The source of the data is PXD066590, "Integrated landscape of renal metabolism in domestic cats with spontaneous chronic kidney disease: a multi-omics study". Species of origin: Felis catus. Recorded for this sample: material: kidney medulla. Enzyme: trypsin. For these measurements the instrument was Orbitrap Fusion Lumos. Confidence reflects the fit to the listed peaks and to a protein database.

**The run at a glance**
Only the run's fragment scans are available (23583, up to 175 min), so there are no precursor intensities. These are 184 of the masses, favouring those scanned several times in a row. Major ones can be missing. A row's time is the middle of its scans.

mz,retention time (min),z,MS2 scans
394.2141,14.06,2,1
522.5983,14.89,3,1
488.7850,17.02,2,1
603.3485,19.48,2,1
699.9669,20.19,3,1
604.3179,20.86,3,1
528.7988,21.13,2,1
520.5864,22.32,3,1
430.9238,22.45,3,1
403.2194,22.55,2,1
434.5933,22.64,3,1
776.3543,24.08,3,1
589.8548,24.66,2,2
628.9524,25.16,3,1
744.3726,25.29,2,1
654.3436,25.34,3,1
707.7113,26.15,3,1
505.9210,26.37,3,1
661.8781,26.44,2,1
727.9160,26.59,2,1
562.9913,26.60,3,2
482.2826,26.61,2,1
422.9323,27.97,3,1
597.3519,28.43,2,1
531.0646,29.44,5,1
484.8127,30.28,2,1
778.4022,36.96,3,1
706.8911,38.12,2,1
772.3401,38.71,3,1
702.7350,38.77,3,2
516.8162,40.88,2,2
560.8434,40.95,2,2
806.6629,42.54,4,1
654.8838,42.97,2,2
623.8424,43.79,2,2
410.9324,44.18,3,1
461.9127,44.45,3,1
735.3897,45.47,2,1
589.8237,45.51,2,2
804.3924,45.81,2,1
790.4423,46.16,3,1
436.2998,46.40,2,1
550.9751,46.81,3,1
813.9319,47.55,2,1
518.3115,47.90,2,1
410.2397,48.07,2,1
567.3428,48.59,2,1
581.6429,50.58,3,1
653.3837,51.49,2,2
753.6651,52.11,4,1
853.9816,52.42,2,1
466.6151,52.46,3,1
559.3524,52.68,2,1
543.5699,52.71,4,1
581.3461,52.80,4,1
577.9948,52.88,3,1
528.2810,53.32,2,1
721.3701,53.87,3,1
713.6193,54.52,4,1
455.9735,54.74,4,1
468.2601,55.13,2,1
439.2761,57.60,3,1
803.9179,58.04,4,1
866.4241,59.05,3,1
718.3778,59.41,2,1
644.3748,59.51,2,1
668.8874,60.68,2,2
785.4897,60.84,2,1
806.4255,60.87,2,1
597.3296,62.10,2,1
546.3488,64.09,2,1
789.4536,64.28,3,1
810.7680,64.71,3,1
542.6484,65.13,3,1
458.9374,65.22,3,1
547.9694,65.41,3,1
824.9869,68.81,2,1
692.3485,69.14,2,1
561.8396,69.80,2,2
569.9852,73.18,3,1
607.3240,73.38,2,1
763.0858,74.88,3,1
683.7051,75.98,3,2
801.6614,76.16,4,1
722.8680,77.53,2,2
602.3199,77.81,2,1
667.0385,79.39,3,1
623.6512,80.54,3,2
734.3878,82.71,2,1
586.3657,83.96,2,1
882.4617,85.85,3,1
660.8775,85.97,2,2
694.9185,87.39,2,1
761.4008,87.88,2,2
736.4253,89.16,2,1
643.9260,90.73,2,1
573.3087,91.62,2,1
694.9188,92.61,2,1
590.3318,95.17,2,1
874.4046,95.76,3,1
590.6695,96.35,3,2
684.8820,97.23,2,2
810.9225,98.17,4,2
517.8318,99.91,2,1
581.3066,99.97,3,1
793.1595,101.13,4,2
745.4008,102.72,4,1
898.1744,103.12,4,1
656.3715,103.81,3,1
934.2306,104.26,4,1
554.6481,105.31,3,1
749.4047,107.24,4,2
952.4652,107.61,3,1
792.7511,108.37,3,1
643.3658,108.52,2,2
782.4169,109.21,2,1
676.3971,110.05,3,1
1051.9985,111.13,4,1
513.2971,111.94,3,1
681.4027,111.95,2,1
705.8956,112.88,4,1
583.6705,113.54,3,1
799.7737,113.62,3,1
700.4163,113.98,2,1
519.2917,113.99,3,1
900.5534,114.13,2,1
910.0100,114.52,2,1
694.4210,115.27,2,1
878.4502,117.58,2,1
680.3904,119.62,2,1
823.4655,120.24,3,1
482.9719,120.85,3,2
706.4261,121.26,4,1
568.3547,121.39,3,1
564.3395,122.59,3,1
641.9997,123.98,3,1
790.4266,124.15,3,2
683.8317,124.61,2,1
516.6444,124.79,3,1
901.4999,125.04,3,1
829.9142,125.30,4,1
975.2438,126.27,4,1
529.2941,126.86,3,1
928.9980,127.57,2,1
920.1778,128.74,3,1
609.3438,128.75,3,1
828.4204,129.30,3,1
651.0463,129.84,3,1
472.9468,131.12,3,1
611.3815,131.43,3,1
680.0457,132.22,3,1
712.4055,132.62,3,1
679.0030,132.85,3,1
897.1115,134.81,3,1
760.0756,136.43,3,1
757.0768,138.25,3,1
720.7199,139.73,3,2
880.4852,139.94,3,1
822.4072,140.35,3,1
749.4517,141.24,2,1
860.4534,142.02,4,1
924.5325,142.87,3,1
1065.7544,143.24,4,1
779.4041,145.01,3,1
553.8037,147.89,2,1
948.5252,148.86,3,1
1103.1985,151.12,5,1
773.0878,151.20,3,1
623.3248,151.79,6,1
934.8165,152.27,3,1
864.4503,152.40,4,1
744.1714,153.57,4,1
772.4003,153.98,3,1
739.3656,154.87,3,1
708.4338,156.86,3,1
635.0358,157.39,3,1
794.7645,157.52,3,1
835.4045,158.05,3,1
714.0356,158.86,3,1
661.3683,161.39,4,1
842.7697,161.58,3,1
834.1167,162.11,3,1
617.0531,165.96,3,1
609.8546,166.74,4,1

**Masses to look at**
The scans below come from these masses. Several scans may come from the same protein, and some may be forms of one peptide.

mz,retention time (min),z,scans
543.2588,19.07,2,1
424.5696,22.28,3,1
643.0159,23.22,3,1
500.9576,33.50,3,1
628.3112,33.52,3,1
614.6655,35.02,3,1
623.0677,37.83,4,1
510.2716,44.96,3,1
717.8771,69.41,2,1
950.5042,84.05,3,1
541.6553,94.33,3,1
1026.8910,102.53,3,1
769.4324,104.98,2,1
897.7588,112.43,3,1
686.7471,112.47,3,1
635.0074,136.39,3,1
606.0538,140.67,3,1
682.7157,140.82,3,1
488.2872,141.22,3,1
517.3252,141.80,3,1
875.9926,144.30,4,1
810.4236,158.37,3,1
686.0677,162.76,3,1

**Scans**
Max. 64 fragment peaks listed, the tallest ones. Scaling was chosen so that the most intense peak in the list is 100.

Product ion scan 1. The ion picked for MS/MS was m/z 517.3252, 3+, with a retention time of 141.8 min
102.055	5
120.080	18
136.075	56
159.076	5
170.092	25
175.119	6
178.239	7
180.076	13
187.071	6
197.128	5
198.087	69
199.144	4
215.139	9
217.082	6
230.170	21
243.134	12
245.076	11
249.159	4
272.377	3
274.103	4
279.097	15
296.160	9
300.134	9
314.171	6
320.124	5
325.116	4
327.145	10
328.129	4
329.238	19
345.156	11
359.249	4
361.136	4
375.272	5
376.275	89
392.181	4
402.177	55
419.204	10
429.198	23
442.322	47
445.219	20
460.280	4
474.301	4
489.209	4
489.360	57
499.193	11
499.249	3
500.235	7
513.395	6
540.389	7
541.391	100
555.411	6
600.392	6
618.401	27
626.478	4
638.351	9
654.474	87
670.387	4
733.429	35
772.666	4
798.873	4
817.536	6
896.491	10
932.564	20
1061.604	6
Peptide: (+229.16)-VLVLYDELK(+229.16) (tentative); or (+229.16)-VLVLYDEIK(+229.16) (tentative)
Protein: ADP/ATP translocase (A0ABI7VVB3)
Annotation for the first candidate:
y1: 376.28
y2: 489.36
y3: 618.40
y4: 733.43
y5: 896.49
b1: 329.24
b2: 442.32
b3: 541.39
b4: 654.47
b5: 817.54
b6: 932.56
b7: 1061.60
y1-NH3: 359.25
y3-H2O: 600.39
a3: 513.40
a4: 626.48
int. EL-CO: 215.14
int. DE-CO: 217.08
int. EL: 243.13
int. DE: 245.08
int. YD: 279.10
int. LYD: 392.18
imm(E): 102.06
imm(Y): 136.08
tag ion: 230.17

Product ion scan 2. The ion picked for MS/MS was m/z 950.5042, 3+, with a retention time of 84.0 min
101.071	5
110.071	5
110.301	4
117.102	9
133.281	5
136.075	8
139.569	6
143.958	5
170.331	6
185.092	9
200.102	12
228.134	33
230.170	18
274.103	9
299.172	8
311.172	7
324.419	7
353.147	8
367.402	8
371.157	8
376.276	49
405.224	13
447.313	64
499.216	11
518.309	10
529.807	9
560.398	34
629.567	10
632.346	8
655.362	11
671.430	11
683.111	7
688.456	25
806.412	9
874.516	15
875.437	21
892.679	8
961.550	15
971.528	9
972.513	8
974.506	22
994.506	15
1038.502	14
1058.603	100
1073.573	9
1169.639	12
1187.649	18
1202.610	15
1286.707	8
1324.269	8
Peptide: VQAQYPGIHINNEVVEPSGEQIAK(+229.16) (confident)
Protein: Histamine N-methyltransferase (HNMT, A0ABI7YUR2)
Annotation:
y1: 376.28
y2: 447.31
y3: 560.40
y4: 688.46
y6: 874.52
y7: 961.55
y8: 1058.60
y8²⁺: 529.81
y9: 1187.65
y10: 1286.71
b2: 228.13
b3: 299.17
b9: 994.51
y4-NH3: 671.43
y9-H2O: 1169.64
y18-NH3²⁺: 1073.57
int. PS: 185.09
int. QA: 200.10
int. SGE: 274.10
int. EPSG: 371.16
int. PGIH: 405.22
int. PSGEQ: 499.22
int. PGIHI: 518.31
imm(Q): 101.07
imm(H): 110.07
imm(Y): 136.08
tag ion: 230.17

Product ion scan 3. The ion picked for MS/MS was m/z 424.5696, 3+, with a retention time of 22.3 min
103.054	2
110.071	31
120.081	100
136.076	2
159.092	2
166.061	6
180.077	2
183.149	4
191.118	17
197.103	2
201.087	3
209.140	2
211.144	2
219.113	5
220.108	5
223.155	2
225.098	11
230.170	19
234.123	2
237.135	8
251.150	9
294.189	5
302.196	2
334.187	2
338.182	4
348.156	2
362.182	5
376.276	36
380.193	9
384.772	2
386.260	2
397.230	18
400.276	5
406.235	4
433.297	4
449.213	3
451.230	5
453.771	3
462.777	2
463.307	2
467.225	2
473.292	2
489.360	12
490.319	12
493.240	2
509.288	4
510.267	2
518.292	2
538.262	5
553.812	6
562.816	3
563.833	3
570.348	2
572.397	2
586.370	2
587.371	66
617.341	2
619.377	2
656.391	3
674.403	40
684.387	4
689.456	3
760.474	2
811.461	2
Peptide: FAELHSPNK(+229.16) (confident)
Protein: Cytosolic non-specific dipeptidase (CNDP2, A0ABI7X4T6)
Annotation:
y1: 376.28
y2: 490.32
y3: 587.37
y3²⁺: 294.19
y4: 674.40
y5: 811.46
y5²⁺: 406.24
y6²⁺: 462.78
y8²⁺: 562.82
b2: 219.11
b3: 348.16
y2-NH3: 473.29
y3-NH3: 570.35
y4-H2O: 656.39
y5-H2O²⁺: 397.23
y6-H2O²⁺: 453.77
y7-H2O²⁺: 518.29
y8-H2O²⁺: 553.81
a2: 191.12
int. HS-CO: 197.10
int. AE: 201.09
int. LH-CO: 223.16
int. HS: 225.10
int. LH: 251.15
int. LHS: 338.18
int. ELH-H2O: 362.18
int. ELH: 380.19
int. AELH: 451.23
int. ELHS: 467.23
imm(H): 110.07
imm(F): 120.08
tag ion: 230.17

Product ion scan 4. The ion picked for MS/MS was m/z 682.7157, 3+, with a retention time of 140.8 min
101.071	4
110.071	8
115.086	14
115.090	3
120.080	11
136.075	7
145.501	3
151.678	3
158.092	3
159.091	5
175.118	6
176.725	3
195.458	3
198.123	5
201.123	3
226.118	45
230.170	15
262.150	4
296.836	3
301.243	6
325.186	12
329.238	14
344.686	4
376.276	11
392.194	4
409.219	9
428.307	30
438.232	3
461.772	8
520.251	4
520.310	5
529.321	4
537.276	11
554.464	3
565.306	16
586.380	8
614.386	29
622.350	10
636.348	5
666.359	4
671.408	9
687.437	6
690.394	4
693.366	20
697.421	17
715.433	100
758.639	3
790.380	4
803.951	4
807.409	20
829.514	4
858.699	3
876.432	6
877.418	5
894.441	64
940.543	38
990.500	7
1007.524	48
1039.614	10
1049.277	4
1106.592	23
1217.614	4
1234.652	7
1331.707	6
Peptide: (+229.16)-VVWTPQVLSNGVQFSR (confident)
Protein: Aldose 1-epimerase (GALM, A0ABI7YSR3)
Annotation:
y1: 175.12
y2: 262.15
y3: 409.22
y4: 537.28
y5: 636.35
y6: 693.37
y7: 807.41
y8: 894.44
y9: 1007.52
y10: 1106.59
y11: 1234.65
y12: 1331.71
y12²⁺: 666.36
b1: 329.24
b2: 428.31
b3: 614.39
b4: 715.43
b6: 940.54
b7: 1039.61
y1-NH3: 158.09
y3-NH3: 392.19
y4-NH3: 520.25
y7-NH3: 790.38
y8-H2O: 876.43
y8-NH3: 877.42
y9-NH3: 990.50
y11-NH3: 1217.61
b4-H2O: 697.42
a1: 301.24
a4: 687.44
int. PQ-CO: 198.12
int. LS: 201.12
int. PQ: 226.12
int. PQV: 325.19
imm(Q): 101.07
imm(F): 120.08
imm(W): 159.09
tag ion: 230.17

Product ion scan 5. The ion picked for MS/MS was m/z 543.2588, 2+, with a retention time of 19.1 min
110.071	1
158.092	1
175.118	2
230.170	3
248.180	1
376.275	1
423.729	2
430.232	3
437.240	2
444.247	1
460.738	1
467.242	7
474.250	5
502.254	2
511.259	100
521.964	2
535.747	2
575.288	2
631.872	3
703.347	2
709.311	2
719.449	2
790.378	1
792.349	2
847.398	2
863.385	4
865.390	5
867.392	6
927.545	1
Peptide: (+229.16)-M(+15.99)MMQSGR (leaning)
Protein: ADP/ATP translocase (A0ABI7VVB3), if the peptide is right
Annotation:
y1: 175.12
y6: 709.31
y1-NH3: 158.09
b2-CH4SO: 444.25
b3-CH4SO: 575.29
b4-CH4SO: 703.35
b5-CH4SO: 790.38
b6-CH4SO: 847.40
prec-CH4SO²⁺: 511.26
tag ion: 230.17

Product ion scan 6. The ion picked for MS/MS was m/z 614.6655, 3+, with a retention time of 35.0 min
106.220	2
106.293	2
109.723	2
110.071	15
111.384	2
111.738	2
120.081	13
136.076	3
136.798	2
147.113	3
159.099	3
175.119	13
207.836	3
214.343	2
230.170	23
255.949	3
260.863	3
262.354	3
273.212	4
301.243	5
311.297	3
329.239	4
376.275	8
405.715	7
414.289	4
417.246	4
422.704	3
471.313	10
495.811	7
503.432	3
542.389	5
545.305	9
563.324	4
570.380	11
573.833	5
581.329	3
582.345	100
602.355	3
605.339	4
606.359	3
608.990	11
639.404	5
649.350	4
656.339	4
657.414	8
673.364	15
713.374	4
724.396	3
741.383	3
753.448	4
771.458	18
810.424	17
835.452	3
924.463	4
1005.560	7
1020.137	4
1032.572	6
Peptide: (+229.16)-AIGVSNFNHQQLER (confident)
Protein: NADP-dependent oxidoreductase domain-containing protein (A0ABI7XRY6)
Annotation:
y1: 175.12
y3: 417.25
y4: 545.31
y5: 673.36
y6: 810.42
y6²⁺: 405.72
y7: 924.46
b2: 414.29
b3: 471.31
b4: 570.38
b5: 657.41
b6: 771.46
b8: 1032.57
b10²⁺: 649.35
b11²⁺: 713.37
y5-NH3: 656.34
b5-H2O: 639.40
b6-H2O: 753.45
a1: 273.21
a4: 542.39
prec-NH3³⁺: 608.99
imm(H): 110.07
imm(F): 120.08
tag ion: 230.17

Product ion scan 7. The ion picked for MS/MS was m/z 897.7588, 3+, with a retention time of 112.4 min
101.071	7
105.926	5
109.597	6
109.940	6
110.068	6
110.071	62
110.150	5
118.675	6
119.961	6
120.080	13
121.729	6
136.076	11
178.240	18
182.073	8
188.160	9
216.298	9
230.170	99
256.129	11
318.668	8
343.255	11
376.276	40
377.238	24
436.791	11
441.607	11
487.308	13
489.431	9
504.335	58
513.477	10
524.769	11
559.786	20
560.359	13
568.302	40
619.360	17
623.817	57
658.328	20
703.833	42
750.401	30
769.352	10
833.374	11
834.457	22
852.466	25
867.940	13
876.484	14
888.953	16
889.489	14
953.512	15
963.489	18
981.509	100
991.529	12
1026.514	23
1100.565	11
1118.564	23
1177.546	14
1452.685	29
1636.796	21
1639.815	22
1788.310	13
Peptide: (+229.16)-FLSSSTEHQC(+57.02)MQEFMDQK(+229.16) (confident)
Protein: Histamine N-methyltransferase (HNMT, A0ABI7YUR2)
Annotation:
y1: 376.28
y2: 504.34
y3: 619.36
y4: 750.40
y6: 1026.51
b1: 377.24
b6: 852.47
b7: 981.51
b8: 1118.56
b8²⁺: 559.79
b9²⁺: 623.82
b10²⁺: 703.83
b11²⁺: 769.35
b12²⁺: 833.37
y2-NH3: 487.31
b6-H2O: 834.46
b7-H2O: 963.49
b8-H2O: 1100.57
a7: 953.51
imm(Q): 101.07
imm(H): 110.07
imm(F): 120.08
tag ion: 230.17

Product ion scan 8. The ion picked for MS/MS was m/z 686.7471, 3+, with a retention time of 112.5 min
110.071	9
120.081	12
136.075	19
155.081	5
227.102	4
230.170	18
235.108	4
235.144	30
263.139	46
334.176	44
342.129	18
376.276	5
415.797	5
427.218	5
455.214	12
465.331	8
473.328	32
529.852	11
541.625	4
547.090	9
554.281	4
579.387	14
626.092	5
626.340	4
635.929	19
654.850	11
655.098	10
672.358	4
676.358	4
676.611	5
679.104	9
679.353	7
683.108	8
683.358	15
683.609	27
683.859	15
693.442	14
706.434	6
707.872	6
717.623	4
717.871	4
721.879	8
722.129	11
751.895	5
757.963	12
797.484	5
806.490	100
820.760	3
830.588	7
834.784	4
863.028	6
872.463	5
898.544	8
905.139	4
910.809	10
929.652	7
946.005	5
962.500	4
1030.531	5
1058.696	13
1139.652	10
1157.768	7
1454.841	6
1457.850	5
Peptide: VYALPEDLVEVK(+229.16)PK(+229.16) (confident)
Protein: Plastin-3 (PLS3, A0ABI7VY50)
Annotation:
y1: 376.28
y2: 473.33
y3: 830.59
y3²⁺: 415.80
y4: 929.65
y4²⁺: 465.33
y5: 1058.70
y5²⁺: 529.85
y6: 1157.77
y6²⁺: 579.39
y7²⁺: 635.93
y8²⁺: 693.44
y9²⁺: 757.96
y10²⁺: 806.49
y11²⁺: 863.03
y12²⁺: 898.54
b2: 263.14
b3: 334.18
y10-H2O²⁺: 797.48
a2: 235.14
int. PE: 227.10
int. YA: 235.11
int. PED: 342.13
int. LPED: 455.21
int. PEDLV: 554.28
imm(Y): 136.08
tag ion: 230.17

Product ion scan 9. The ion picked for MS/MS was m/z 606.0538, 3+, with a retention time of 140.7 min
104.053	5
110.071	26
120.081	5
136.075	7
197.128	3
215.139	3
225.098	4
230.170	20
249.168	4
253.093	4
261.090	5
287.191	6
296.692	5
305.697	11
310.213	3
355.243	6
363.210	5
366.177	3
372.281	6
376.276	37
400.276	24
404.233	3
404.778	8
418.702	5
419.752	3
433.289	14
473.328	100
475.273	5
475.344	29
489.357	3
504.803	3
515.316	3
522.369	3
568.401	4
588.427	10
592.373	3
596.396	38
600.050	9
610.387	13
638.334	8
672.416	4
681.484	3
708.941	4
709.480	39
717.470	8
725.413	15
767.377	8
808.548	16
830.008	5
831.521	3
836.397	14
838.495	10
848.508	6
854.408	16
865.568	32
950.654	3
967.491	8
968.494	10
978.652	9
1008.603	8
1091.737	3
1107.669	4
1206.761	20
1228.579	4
Peptide: (+229.16)-GIPVLVGLLDHPK(+229.16) (confident)
Protein: Catenin delta 1 (CTNND1, A0ABI8A073)
Annotation:
y1: 376.28
y2: 473.33
y3: 610.39
y3²⁺: 305.70
y4: 725.41
y4²⁺: 363.21
y5: 838.50
y5²⁺: 419.75
y7: 1008.60
y7²⁺: 504.80
y8: 1107.67
y11²⁺: 708.94
b1: 287.19
b2: 400.28
b4: 596.40
b5: 709.48
b6: 808.55
b7: 865.57
b8: 978.65
b9: 1091.74
b10: 1206.76
b11²⁺: 672.42
y3-H2O: 592.37
a2: 372.28
a4: 568.40
a5: 681.48
a8: 950.65
prec-H2O³⁺: 600.05
int. PV: 197.13
int. DH-CO: 225.10
int. DH: 253.09
int. IPV: 310.21
int. LDH: 366.18
imm(H): 110.07
tag ion: 230.17

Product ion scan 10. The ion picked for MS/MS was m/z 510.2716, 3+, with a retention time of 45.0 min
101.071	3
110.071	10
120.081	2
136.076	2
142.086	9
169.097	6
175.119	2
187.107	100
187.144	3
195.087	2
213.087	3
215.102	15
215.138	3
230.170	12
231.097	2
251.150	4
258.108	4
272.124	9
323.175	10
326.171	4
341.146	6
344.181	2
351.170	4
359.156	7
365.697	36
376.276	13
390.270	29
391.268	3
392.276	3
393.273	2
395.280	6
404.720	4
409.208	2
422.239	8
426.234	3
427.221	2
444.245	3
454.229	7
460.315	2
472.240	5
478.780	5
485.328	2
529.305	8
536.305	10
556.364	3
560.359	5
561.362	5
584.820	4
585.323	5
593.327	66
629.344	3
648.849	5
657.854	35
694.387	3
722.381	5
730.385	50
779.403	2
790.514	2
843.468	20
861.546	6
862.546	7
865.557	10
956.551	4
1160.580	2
Peptide: DVGAETLLHGC(+57.02)K(+229.16) (confident)
Protein: Cytosolic non-specific dipeptidase (CNDP2, A0ABI7X4T6)
Annotation:
y1: 376.28
y2: 536.31
y3: 593.33
y4: 730.39
y4²⁺: 365.70
y5: 843.47
y5²⁺: 422.24
y6: 956.55
y6²⁺: 478.78
y7²⁺: 529.31
y9²⁺: 629.34
y10²⁺: 657.85
b2: 215.10
b3: 272.12
y8-H2O²⁺: 584.82
y10-H2O²⁺: 648.85
a2: 187.11
int. TL-CO: 187.14
int. HG: 195.09
int. ET-H2O: 213.09
int. TL: 215.14
int. ET: 231.10
int. LH: 251.15
int. GAE: 258.11
int. ETL-H2O: 326.17
int. ETL: 344.18
int. GAET: 359.16
imm(H): 110.07
tag ion: 230.17
y8-H2O²⁺ isotope: 585.32

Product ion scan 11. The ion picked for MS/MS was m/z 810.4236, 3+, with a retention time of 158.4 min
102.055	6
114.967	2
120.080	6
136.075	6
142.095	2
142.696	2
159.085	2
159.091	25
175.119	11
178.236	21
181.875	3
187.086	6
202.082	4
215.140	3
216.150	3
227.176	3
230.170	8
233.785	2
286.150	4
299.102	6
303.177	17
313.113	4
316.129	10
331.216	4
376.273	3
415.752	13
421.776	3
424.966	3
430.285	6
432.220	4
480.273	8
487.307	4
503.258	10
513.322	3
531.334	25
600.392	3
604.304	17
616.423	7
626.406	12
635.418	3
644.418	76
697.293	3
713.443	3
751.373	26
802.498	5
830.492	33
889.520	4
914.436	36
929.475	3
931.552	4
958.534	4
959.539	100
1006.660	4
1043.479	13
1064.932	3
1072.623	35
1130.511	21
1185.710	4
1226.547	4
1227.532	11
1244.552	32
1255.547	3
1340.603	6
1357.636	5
Peptide: (+229.16)-TVTIWELINSEYFTAEQR (confident)
Protein: Plectin (PYGM, A0ABI7VTX6)
Annotation:
y1: 175.12
y2: 303.18
y3: 432.22
y4: 503.26
y5: 604.30
y6: 751.37
y7: 914.44
y8: 1043.48
y9: 1130.51
y10: 1244.55
y11: 1357.64
b1: 331.22
b2: 430.29
b3: 531.33
b4: 644.42
b5: 830.49
b6: 959.54
b7: 1072.62
b8: 1185.71
y2-NH3: 286.15
y10-H2O: 1226.55
y10-NH3: 1227.53
y11-NH3: 1340.60
b3-H2O: 513.32
b4-H2O: 626.41
a4: 616.42
a5: 802.50
int. NS: 202.08
int. TI: 215.14
int. LI: 227.18
int. WE: 316.13
imm(E): 102.06
imm(F): 120.08
imm(Y): 136.08
imm(W): 159.09
tag ion: 230.17

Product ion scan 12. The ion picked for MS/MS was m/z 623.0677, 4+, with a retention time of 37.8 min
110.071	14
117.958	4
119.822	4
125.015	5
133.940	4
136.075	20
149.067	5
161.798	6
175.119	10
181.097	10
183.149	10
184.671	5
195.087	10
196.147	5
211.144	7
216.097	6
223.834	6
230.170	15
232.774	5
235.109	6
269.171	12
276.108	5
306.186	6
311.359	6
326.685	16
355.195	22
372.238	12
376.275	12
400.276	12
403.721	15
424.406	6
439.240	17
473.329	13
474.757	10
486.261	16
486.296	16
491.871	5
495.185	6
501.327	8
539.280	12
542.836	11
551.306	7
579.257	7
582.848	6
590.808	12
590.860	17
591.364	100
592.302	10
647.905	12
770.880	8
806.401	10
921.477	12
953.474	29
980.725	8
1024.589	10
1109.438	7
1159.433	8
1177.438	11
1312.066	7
Peptide: (+229.16)-VAHDGPAAEVEPDHAFDGLRR via the M+1 peak (confident)
Protein: Plectin (PYGM, A0ABI7VTX6)
Annotation:
y1: 175.12
y4: 501.33
y8²⁺: 486.26
y10²⁺: 592.30
y13²⁺: 770.88
y14²⁺: 806.40
b2: 400.28
b3²⁺: 269.17
b4²⁺: 326.69
b5²⁺: 355.20
b6²⁺: 403.72
b7²⁺: 439.24
b8²⁺: 474.76
b9²⁺: 539.28
imm(H): 110.07
tag ion: 230.17

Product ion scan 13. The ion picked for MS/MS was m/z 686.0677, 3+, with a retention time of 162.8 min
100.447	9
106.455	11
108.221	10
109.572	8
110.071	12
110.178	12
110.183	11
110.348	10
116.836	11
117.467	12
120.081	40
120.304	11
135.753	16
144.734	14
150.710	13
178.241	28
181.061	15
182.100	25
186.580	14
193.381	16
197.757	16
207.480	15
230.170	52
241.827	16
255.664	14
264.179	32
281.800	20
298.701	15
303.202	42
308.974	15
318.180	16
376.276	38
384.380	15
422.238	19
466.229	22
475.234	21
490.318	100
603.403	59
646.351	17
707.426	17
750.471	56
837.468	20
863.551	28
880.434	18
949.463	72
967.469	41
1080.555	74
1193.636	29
Peptide: (+229.16)-WFTDTSIILFLNK(+229.16) (confident)
Protein: Guanine nucleotide-binding protein G(i) subunit alpha-2 (GNAI2, A0ABI8ARD0)
Annotation:
y1: 376.28
y2: 490.32
y3: 603.40
y4: 750.47
y5: 863.55
b5: 880.43
b6: 967.47
b7: 1080.56
b8: 1193.64
b3-H2O: 646.35
b6-H2O: 949.46
imm(F): 120.08
tag ion: 230.17

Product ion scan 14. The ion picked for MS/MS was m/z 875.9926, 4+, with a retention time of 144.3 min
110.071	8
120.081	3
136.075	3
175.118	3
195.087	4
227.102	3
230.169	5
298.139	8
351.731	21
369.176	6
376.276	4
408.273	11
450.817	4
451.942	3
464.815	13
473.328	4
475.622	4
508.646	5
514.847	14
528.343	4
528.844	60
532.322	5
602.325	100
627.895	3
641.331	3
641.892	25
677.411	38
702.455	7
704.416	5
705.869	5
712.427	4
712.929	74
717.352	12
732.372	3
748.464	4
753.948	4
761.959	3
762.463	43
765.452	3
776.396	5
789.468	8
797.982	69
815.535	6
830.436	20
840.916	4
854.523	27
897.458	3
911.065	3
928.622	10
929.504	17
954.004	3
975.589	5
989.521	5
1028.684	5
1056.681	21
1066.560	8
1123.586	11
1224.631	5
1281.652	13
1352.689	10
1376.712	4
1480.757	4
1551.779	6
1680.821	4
Peptide: (+229.16)-K(+229.16)DLLQPEAAVALLEAQAGTGHVIDPATSAR (confident)
Protein: Plectin (PYGM, A0ABI7VTX6)
Annotation:
y1: 175.12
y6: 602.33
y7: 717.35
y8: 830.44
y9: 929.50
y10: 1066.56
y11: 1123.59
y12: 1224.63
y13: 1281.65
y13²⁺: 641.33
y14: 1352.69
y15: 1480.76
y16: 1551.78
y16²⁺: 776.40
y17: 1680.82
y17²⁺: 840.92
y18²⁺: 897.46
y19²⁺: 954.00
y20²⁺: 989.52
b2: 702.46
b2²⁺: 351.73
b3: 815.54
b3²⁺: 408.27
b4: 928.62
b4²⁺: 464.82
b5: 1056.68
b5²⁺: 528.84
b7²⁺: 641.89
b8²⁺: 677.41
b9²⁺: 712.93
b10²⁺: 762.46
b11²⁺: 797.98
b12²⁺: 854.52
b13²⁺: 911.07
b14²⁺: 975.59
b9-NH3²⁺: 704.42
b10-NH3²⁺: 753.95
b11-NH3²⁺: 789.47
a5: 1028.68
int. GH: 195.09
int. PE: 227.10
int. PEA: 298.14
int. PEAA: 369.18
imm(H): 110.07
tag ion: 230.17

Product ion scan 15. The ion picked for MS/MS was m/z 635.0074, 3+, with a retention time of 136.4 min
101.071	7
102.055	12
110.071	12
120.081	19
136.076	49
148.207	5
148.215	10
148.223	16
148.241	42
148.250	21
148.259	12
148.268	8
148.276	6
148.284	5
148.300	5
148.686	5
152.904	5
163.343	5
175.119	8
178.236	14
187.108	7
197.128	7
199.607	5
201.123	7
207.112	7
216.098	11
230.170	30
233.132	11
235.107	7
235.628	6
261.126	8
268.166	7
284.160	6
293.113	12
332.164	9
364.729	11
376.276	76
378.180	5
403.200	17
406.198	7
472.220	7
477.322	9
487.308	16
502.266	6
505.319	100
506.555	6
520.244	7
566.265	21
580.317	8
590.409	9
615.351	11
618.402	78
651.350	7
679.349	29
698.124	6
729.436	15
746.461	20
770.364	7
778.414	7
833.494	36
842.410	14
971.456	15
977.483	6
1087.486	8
Peptide: M(+15.99)LAAYLYEVSQLEK(+229.16) (confident)
Protein: Cytosolic non-specific dipeptidase (CNDP2, A0ABI7X4T6)
Annotation:
y1: 376.28
y2: 505.32
y3: 618.40
y4: 746.46
y5: 833.49
b2: 261.13
b3: 332.16
b4: 403.20
b5: 566.27
b6: 679.35
b7: 842.41
b8: 971.46
y2-H2O: 487.31
y4-NH3: 729.44
y4-H2O²⁺: 364.73
b2-CH4SO: 197.13
b3-CH4SO: 268.17
b5-CH4SO: 502.27
b6-CH4SO: 615.35
b7-CH4SO: 778.41
a2: 233.13
a6: 651.35
int. VS: 187.11
int. AY-CO: 207.11
int. SQ: 216.10
int. AY: 235.11
int. YE: 293.11
int. LYE: 406.20
imm(Q): 101.07
imm(E): 102.06
imm(Y): 136.08
tag ion: 230.17

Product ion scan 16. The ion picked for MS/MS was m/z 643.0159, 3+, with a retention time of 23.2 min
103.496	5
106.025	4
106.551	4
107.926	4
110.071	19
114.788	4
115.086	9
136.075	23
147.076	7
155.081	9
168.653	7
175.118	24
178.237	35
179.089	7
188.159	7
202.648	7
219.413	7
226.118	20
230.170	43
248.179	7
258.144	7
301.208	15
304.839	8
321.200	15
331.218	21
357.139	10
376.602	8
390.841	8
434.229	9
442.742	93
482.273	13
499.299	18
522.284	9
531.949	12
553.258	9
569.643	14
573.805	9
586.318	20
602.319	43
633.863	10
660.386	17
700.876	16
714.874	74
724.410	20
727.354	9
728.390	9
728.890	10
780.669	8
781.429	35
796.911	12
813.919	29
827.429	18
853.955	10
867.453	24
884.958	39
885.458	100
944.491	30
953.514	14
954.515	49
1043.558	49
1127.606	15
Peptide: (+229.16)-APSRQDVYGPQPQVR (confident)
Protein: Catenin delta 1 (CTNND1, A0ABI8A073)
Annotation:
y1: 175.12
y4: 499.30
y6: 724.41
y7: 781.43
y8: 944.49
y9: 1043.56
y9²⁺: 522.28
y14²⁺: 813.92
b1: 301.21
b4²⁺: 321.20
b6²⁺: 442.74
b8²⁺: 573.81
b9²⁺: 602.32
b11²⁺: 714.87
b13²⁺: 827.43
y4-NH3: 482.27
b6-NH3: 867.45
b6-NH3²⁺: 434.23
int. GP: 155.08
int. PQ: 226.12
imm(Y): 136.08
tag ion: 230.17

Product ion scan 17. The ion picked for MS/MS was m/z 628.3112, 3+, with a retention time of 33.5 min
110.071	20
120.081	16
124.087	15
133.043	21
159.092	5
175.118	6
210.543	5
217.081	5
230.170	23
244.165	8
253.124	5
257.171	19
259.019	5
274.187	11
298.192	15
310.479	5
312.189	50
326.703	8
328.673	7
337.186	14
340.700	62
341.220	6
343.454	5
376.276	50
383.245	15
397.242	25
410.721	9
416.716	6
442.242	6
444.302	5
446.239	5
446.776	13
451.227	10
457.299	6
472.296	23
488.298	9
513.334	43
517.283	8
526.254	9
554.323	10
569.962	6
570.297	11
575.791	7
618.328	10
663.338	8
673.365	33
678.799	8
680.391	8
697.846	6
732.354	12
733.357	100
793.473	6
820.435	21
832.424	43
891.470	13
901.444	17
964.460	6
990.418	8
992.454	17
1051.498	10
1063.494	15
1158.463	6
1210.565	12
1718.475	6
Peptide: (+229.16)-EASTDVC(+57.02)AFC(+57.02)HK(+229.16) (confident)
Protein: Filamin binding LIM protein 1 (FBLIM1, A0ABI8ANN9)
Annotation:
y1: 376.28
y2: 513.33
y2²⁺: 257.17
y3: 673.37
y3²⁺: 337.19
y4: 820.44
y4²⁺: 410.72
y5: 891.47
y5²⁺: 446.24
y6: 1051.50
y6²⁺: 526.25
y7²⁺: 575.79
b3: 517.28
b4: 618.33
b5: 733.36
b6: 832.42
b7: 992.45
b8: 1063.49
b9: 1210.57
y3-NH3²⁺: 328.67
a7: 964.46
int. TD: 217.08
imm(H): 110.07
imm(F): 120.08
imm(C(cam)): 133.04
tag ion: 230.17

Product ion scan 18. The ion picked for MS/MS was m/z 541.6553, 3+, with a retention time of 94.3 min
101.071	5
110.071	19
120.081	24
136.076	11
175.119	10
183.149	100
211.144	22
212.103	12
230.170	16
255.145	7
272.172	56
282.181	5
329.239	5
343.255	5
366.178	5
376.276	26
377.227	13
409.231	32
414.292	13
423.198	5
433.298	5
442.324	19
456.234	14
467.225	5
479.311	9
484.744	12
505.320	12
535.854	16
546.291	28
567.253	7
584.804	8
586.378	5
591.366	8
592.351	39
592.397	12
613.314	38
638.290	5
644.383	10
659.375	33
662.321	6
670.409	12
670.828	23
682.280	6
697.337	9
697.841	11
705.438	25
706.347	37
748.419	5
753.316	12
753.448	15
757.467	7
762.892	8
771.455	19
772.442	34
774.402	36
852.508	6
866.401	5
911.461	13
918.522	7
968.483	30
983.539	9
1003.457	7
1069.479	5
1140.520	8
Peptide: (+229.16)-ALQQTFLSEK(+229.16) (confident)
Protein: Plectin (PYGM, A0ABI7VTX6)
Annotation:
y1: 376.28
y2: 505.32
y3: 592.35
y4: 705.44
y5: 852.51
b2: 414.29
b4: 670.41
b5: 771.46
b6: 918.52
b5-H2O: 753.45
imm(Q): 101.07
imm(F): 120.08
tag ion: 230.17

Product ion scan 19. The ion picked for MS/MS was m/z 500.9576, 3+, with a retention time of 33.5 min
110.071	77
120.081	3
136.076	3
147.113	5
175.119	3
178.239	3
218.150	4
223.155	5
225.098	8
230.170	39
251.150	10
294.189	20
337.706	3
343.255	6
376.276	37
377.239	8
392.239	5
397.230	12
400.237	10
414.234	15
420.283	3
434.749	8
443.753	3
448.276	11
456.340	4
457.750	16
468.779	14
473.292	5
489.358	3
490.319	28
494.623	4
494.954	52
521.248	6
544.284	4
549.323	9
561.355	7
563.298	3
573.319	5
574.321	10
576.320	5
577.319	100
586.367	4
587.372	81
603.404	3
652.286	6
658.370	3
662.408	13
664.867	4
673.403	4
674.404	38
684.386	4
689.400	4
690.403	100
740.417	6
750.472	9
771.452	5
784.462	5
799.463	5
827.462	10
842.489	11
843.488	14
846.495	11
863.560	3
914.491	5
Compared with scan 3, this peptide measures about 229.16 Da heavier. The peaks in common include scan 3's y1, y2, y3, y3²⁺ and y4. Shifted by that mass: scan 3's b2 to 448.28, b3 to 577.32.
Peptide: (+229.16)-FAELHSPNK(+229.16) (confident)
Protein: Cytosolic non-specific dipeptidase (CNDP2, A0ABI7X4T6)
Annotation:
y1: 376.28
y2: 490.32
y3: 587.37
y3²⁺: 294.19
y4: 674.40
y4²⁺: 337.71
b1: 377.24
b2: 448.28
b3: 577.32
b4: 690.40
b5: 827.46
b5²⁺: 414.23
b6: 914.49
b6²⁺: 457.75
b8²⁺: 563.30
y2-NH3: 473.29
y5-H2O²⁺: 397.23
a2: 420.28
a3: 549.32
a4: 662.41
a5: 799.46
prec-H2O³⁺: 494.95
int. LH-CO: 223.16
int. HS: 225.10
int. LH: 251.15
imm(H): 110.07
imm(F): 120.08
tag ion: 230.17

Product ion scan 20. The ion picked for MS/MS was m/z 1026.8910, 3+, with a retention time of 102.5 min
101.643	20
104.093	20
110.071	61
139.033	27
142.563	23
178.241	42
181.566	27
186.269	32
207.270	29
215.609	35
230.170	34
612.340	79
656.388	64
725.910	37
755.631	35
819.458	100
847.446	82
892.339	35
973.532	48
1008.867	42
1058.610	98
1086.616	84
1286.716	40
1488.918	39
Peptide: (+229.16)-VQAQYPGIHINNEVVEPSGEQIAK(+229.16) (fairly confident)
Protein: Histamine N-methyltransferase (HNMT, A0ABI7YUR2)
Annotation:
y8: 1058.61
y10: 1286.72
b4: 656.39
b5: 819.46
b7: 973.53
b8: 1086.62
b9²⁺: 612.34
b11²⁺: 725.91
b13²⁺: 847.45
imm(H): 110.07
tag ion: 230.17

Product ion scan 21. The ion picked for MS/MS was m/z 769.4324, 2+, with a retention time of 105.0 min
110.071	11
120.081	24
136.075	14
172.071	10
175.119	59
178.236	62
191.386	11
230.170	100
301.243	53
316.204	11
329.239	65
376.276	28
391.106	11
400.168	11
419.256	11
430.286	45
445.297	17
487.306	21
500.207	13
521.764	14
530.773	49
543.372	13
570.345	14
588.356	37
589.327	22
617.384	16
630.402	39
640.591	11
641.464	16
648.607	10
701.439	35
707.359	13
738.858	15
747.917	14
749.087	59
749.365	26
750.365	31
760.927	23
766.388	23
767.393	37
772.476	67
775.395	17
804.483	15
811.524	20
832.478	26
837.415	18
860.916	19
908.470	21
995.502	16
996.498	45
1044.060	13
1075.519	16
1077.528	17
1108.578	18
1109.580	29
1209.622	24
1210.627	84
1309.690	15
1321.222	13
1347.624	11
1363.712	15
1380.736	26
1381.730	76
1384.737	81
Peptide: (+229.16)-VTLSAAPPSYFR (confident)
Protein: Spondin-1 (SPON1, A0ABI7XIF1)
Annotation:
y1: 175.12
y6: 766.39
y8: 908.47
y9: 995.50
y10: 1108.58
y11: 1209.62
b1: 329.24
b2: 430.29
b3: 543.37
b4: 630.40
b5: 701.44
b6: 772.48
y6-NH3: 749.37
a1: 301.24
imm(F): 120.08
imm(Y): 136.08
tag ion: 230.17
Probably mixed in: (+229.16)-GTVTPFPGFDERADAETLR (3+), giving b3 487.31, b4 588.36, y5 589.33, y7 775.40, b6 832.48

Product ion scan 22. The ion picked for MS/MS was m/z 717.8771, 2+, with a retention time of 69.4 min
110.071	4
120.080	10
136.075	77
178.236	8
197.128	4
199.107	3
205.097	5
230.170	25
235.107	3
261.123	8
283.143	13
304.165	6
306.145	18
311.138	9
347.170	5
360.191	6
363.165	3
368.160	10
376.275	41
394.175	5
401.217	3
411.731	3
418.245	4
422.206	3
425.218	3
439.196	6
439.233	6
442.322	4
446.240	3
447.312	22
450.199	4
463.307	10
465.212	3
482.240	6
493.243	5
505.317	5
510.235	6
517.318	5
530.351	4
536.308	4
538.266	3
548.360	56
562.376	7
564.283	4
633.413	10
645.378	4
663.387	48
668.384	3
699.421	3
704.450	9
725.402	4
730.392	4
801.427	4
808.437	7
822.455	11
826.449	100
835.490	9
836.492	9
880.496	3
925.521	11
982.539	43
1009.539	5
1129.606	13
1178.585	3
Peptide: AAYFGVYDTAK(+229.16) (confident)
Protein: ADP/ATP translocase (A0ABI7VVB3)
Annotation:
y1: 376.28
y2: 447.31
y3: 548.36
y4: 663.39
y5: 826.45
y6: 925.52
y7: 982.54
y8: 1129.61
b3: 306.15
b5: 510.24
y3-H2O: 530.35
y4-H2O: 645.38
y5-H2O: 808.44
a5: 482.24
int. FG: 205.10
int. AY: 235.11
int. YF-CO: 283.14
int. FGV: 304.17
int. YF: 311.14
int. YFG: 368.16
int. AYFG: 439.20
imm(F): 120.08
imm(Y): 136.08
tag ion: 230.17

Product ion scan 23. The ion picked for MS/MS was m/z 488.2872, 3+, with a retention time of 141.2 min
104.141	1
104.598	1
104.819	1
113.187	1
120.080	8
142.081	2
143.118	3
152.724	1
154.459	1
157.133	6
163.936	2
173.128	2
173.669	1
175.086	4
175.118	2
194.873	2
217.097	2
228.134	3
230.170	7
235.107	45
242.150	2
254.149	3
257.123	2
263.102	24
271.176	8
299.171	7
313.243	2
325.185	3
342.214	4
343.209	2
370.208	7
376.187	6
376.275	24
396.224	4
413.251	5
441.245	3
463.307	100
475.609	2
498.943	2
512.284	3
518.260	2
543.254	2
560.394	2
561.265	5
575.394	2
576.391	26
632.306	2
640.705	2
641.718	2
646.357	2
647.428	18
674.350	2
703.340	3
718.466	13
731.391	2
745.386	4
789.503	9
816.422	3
Peptide: DFLAGGIAAAISK(+229.16) (confident)
Protein: ADP/ATP translocase (A0ABI7VVB3)
Annotation:
y1: 376.28
y2: 463.31
y3: 576.39
y4: 647.43
y5: 718.47
y6: 789.50
b2: 263.10
b3: 376.19
b6: 561.27
b7: 674.35
b8: 745.39
b9: 816.42
b6-H2O: 543.25
a2: 235.11
a7: 646.36
int. GGI: 228.13
int. LAG: 242.15
int. LAGG: 299.17
imm(F): 120.08
tag ion: 230.17

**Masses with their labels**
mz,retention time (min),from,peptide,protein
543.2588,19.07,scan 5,(+229.16)-M(+15.99)MMQSGR (uncertain),"ADP/ATP translocase (A0ABI7VVB3), if the peptide is right"
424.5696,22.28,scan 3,FAELHSPNK(+229.16),CNDP2
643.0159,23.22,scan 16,(+229.16)-APSRQDVYGPQPQVR,CTNND1
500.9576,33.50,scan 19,(+229.16)-FAELHSPNK(+229.16),CNDP2
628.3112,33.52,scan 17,(+229.16)-EASTDVC(+57.02)AFC(+57.02)HK(+229.16),FBLIM1
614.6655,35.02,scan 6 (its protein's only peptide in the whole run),(+229.16)-AIGVSNFNHQQLER,NADP-dependent oxidoreductase domain-containing protein (A0ABI7XRY6) (rests on one peptide)
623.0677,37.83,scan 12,(+229.16)-VAHDGPAAEVEPDHAFDGLRR via the M+1 peak,PYGM
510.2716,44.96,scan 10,DVGAETLLHGC(+57.02)K(+229.16),CNDP2
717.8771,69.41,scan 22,AAYFGVYDTAK(+229.16),ADP/ATP translocase (A0ABI7VVB3)
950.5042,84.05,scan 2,VQAQYPGIHINNEVVEPSGEQIAK(+229.16),HNMT
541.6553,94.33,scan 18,(+229.16)-ALQQTFLSEK(+229.16),PYGM
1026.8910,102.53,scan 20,(+229.16)-VQAQYPGIHINNEVVEPSGEQIAK(+229.16),HNMT
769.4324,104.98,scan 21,(+229.16)-VTLSAAPPSYFR,SPON1
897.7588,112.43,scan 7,(+229.16)-FLSSSTEHQC(+57.02)MQEFMDQK(+229.16),HNMT
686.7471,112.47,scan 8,VYALPEDLVEVK(+229.16)PK(+229.16),PLS3
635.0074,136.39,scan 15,M(+15.99)LAAYLYEVSQLEK(+229.16),CNDP2
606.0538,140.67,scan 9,(+229.16)-GIPVLVGLLDHPK(+229.16),CTNND1
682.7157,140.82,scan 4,(+229.16)-VVWTPQVLSNGVQFSR,GALM
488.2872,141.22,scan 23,DFLAGGIAAAISK(+229.16),ADP/ATP translocase (A0ABI7VVB3)
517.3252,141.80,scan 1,(+229.16)-VLVLYDELK(+229.16) (I or L uncertain),ADP/ATP translocase (A0ABI7VVB3)
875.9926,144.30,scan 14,(+229.16)-K(+229.16)DLLQPEAAVALLEAQAGTGHVIDPATSAR,PYGM
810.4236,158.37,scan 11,(+229.16)-TVTIWELINSEYFTAEQR,PYGM
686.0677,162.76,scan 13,(+229.16)-WFTDTSIILFLNK(+229.16),GNAI2

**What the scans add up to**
- Scans 1, 22 and 23: 3 peptides of ADP/ATP translocase (A0ABI7VVB3). These scans cover residues 77-89, 255-265 and 353-361 of its 364 residues. Scan 5 may belong here too.
- Scans 2, 7 and 20: 2 peptides of Histamine N-methyltransferase (HNMT, A0ABI7YUR2). These scans cover residues 22-39 and 74-97 of its 292 residues.
- Scans 3, 10, 15 and 19: 3 peptides of Cytosolic non-specific dipeptidase (CNDP2, A0ABI7X4T6). These scans cover residues 290-301, 365-373 and 462-475 of its 475 residues.
- Scans 9 and 16: 2 peptides of Catenin delta 1 (CTNND1, A0ABI8A073). These scans cover residues 226-240 and 385-397 of its 914 residues.
- Scans 11, 12, 14 and 18: 4 peptides of Plectin (PYGM, A0ABI7VTX6). These scans cover residues 2876-2885, 3017-3037, 3307-3324 and 3432-3461 of its 4933 residues.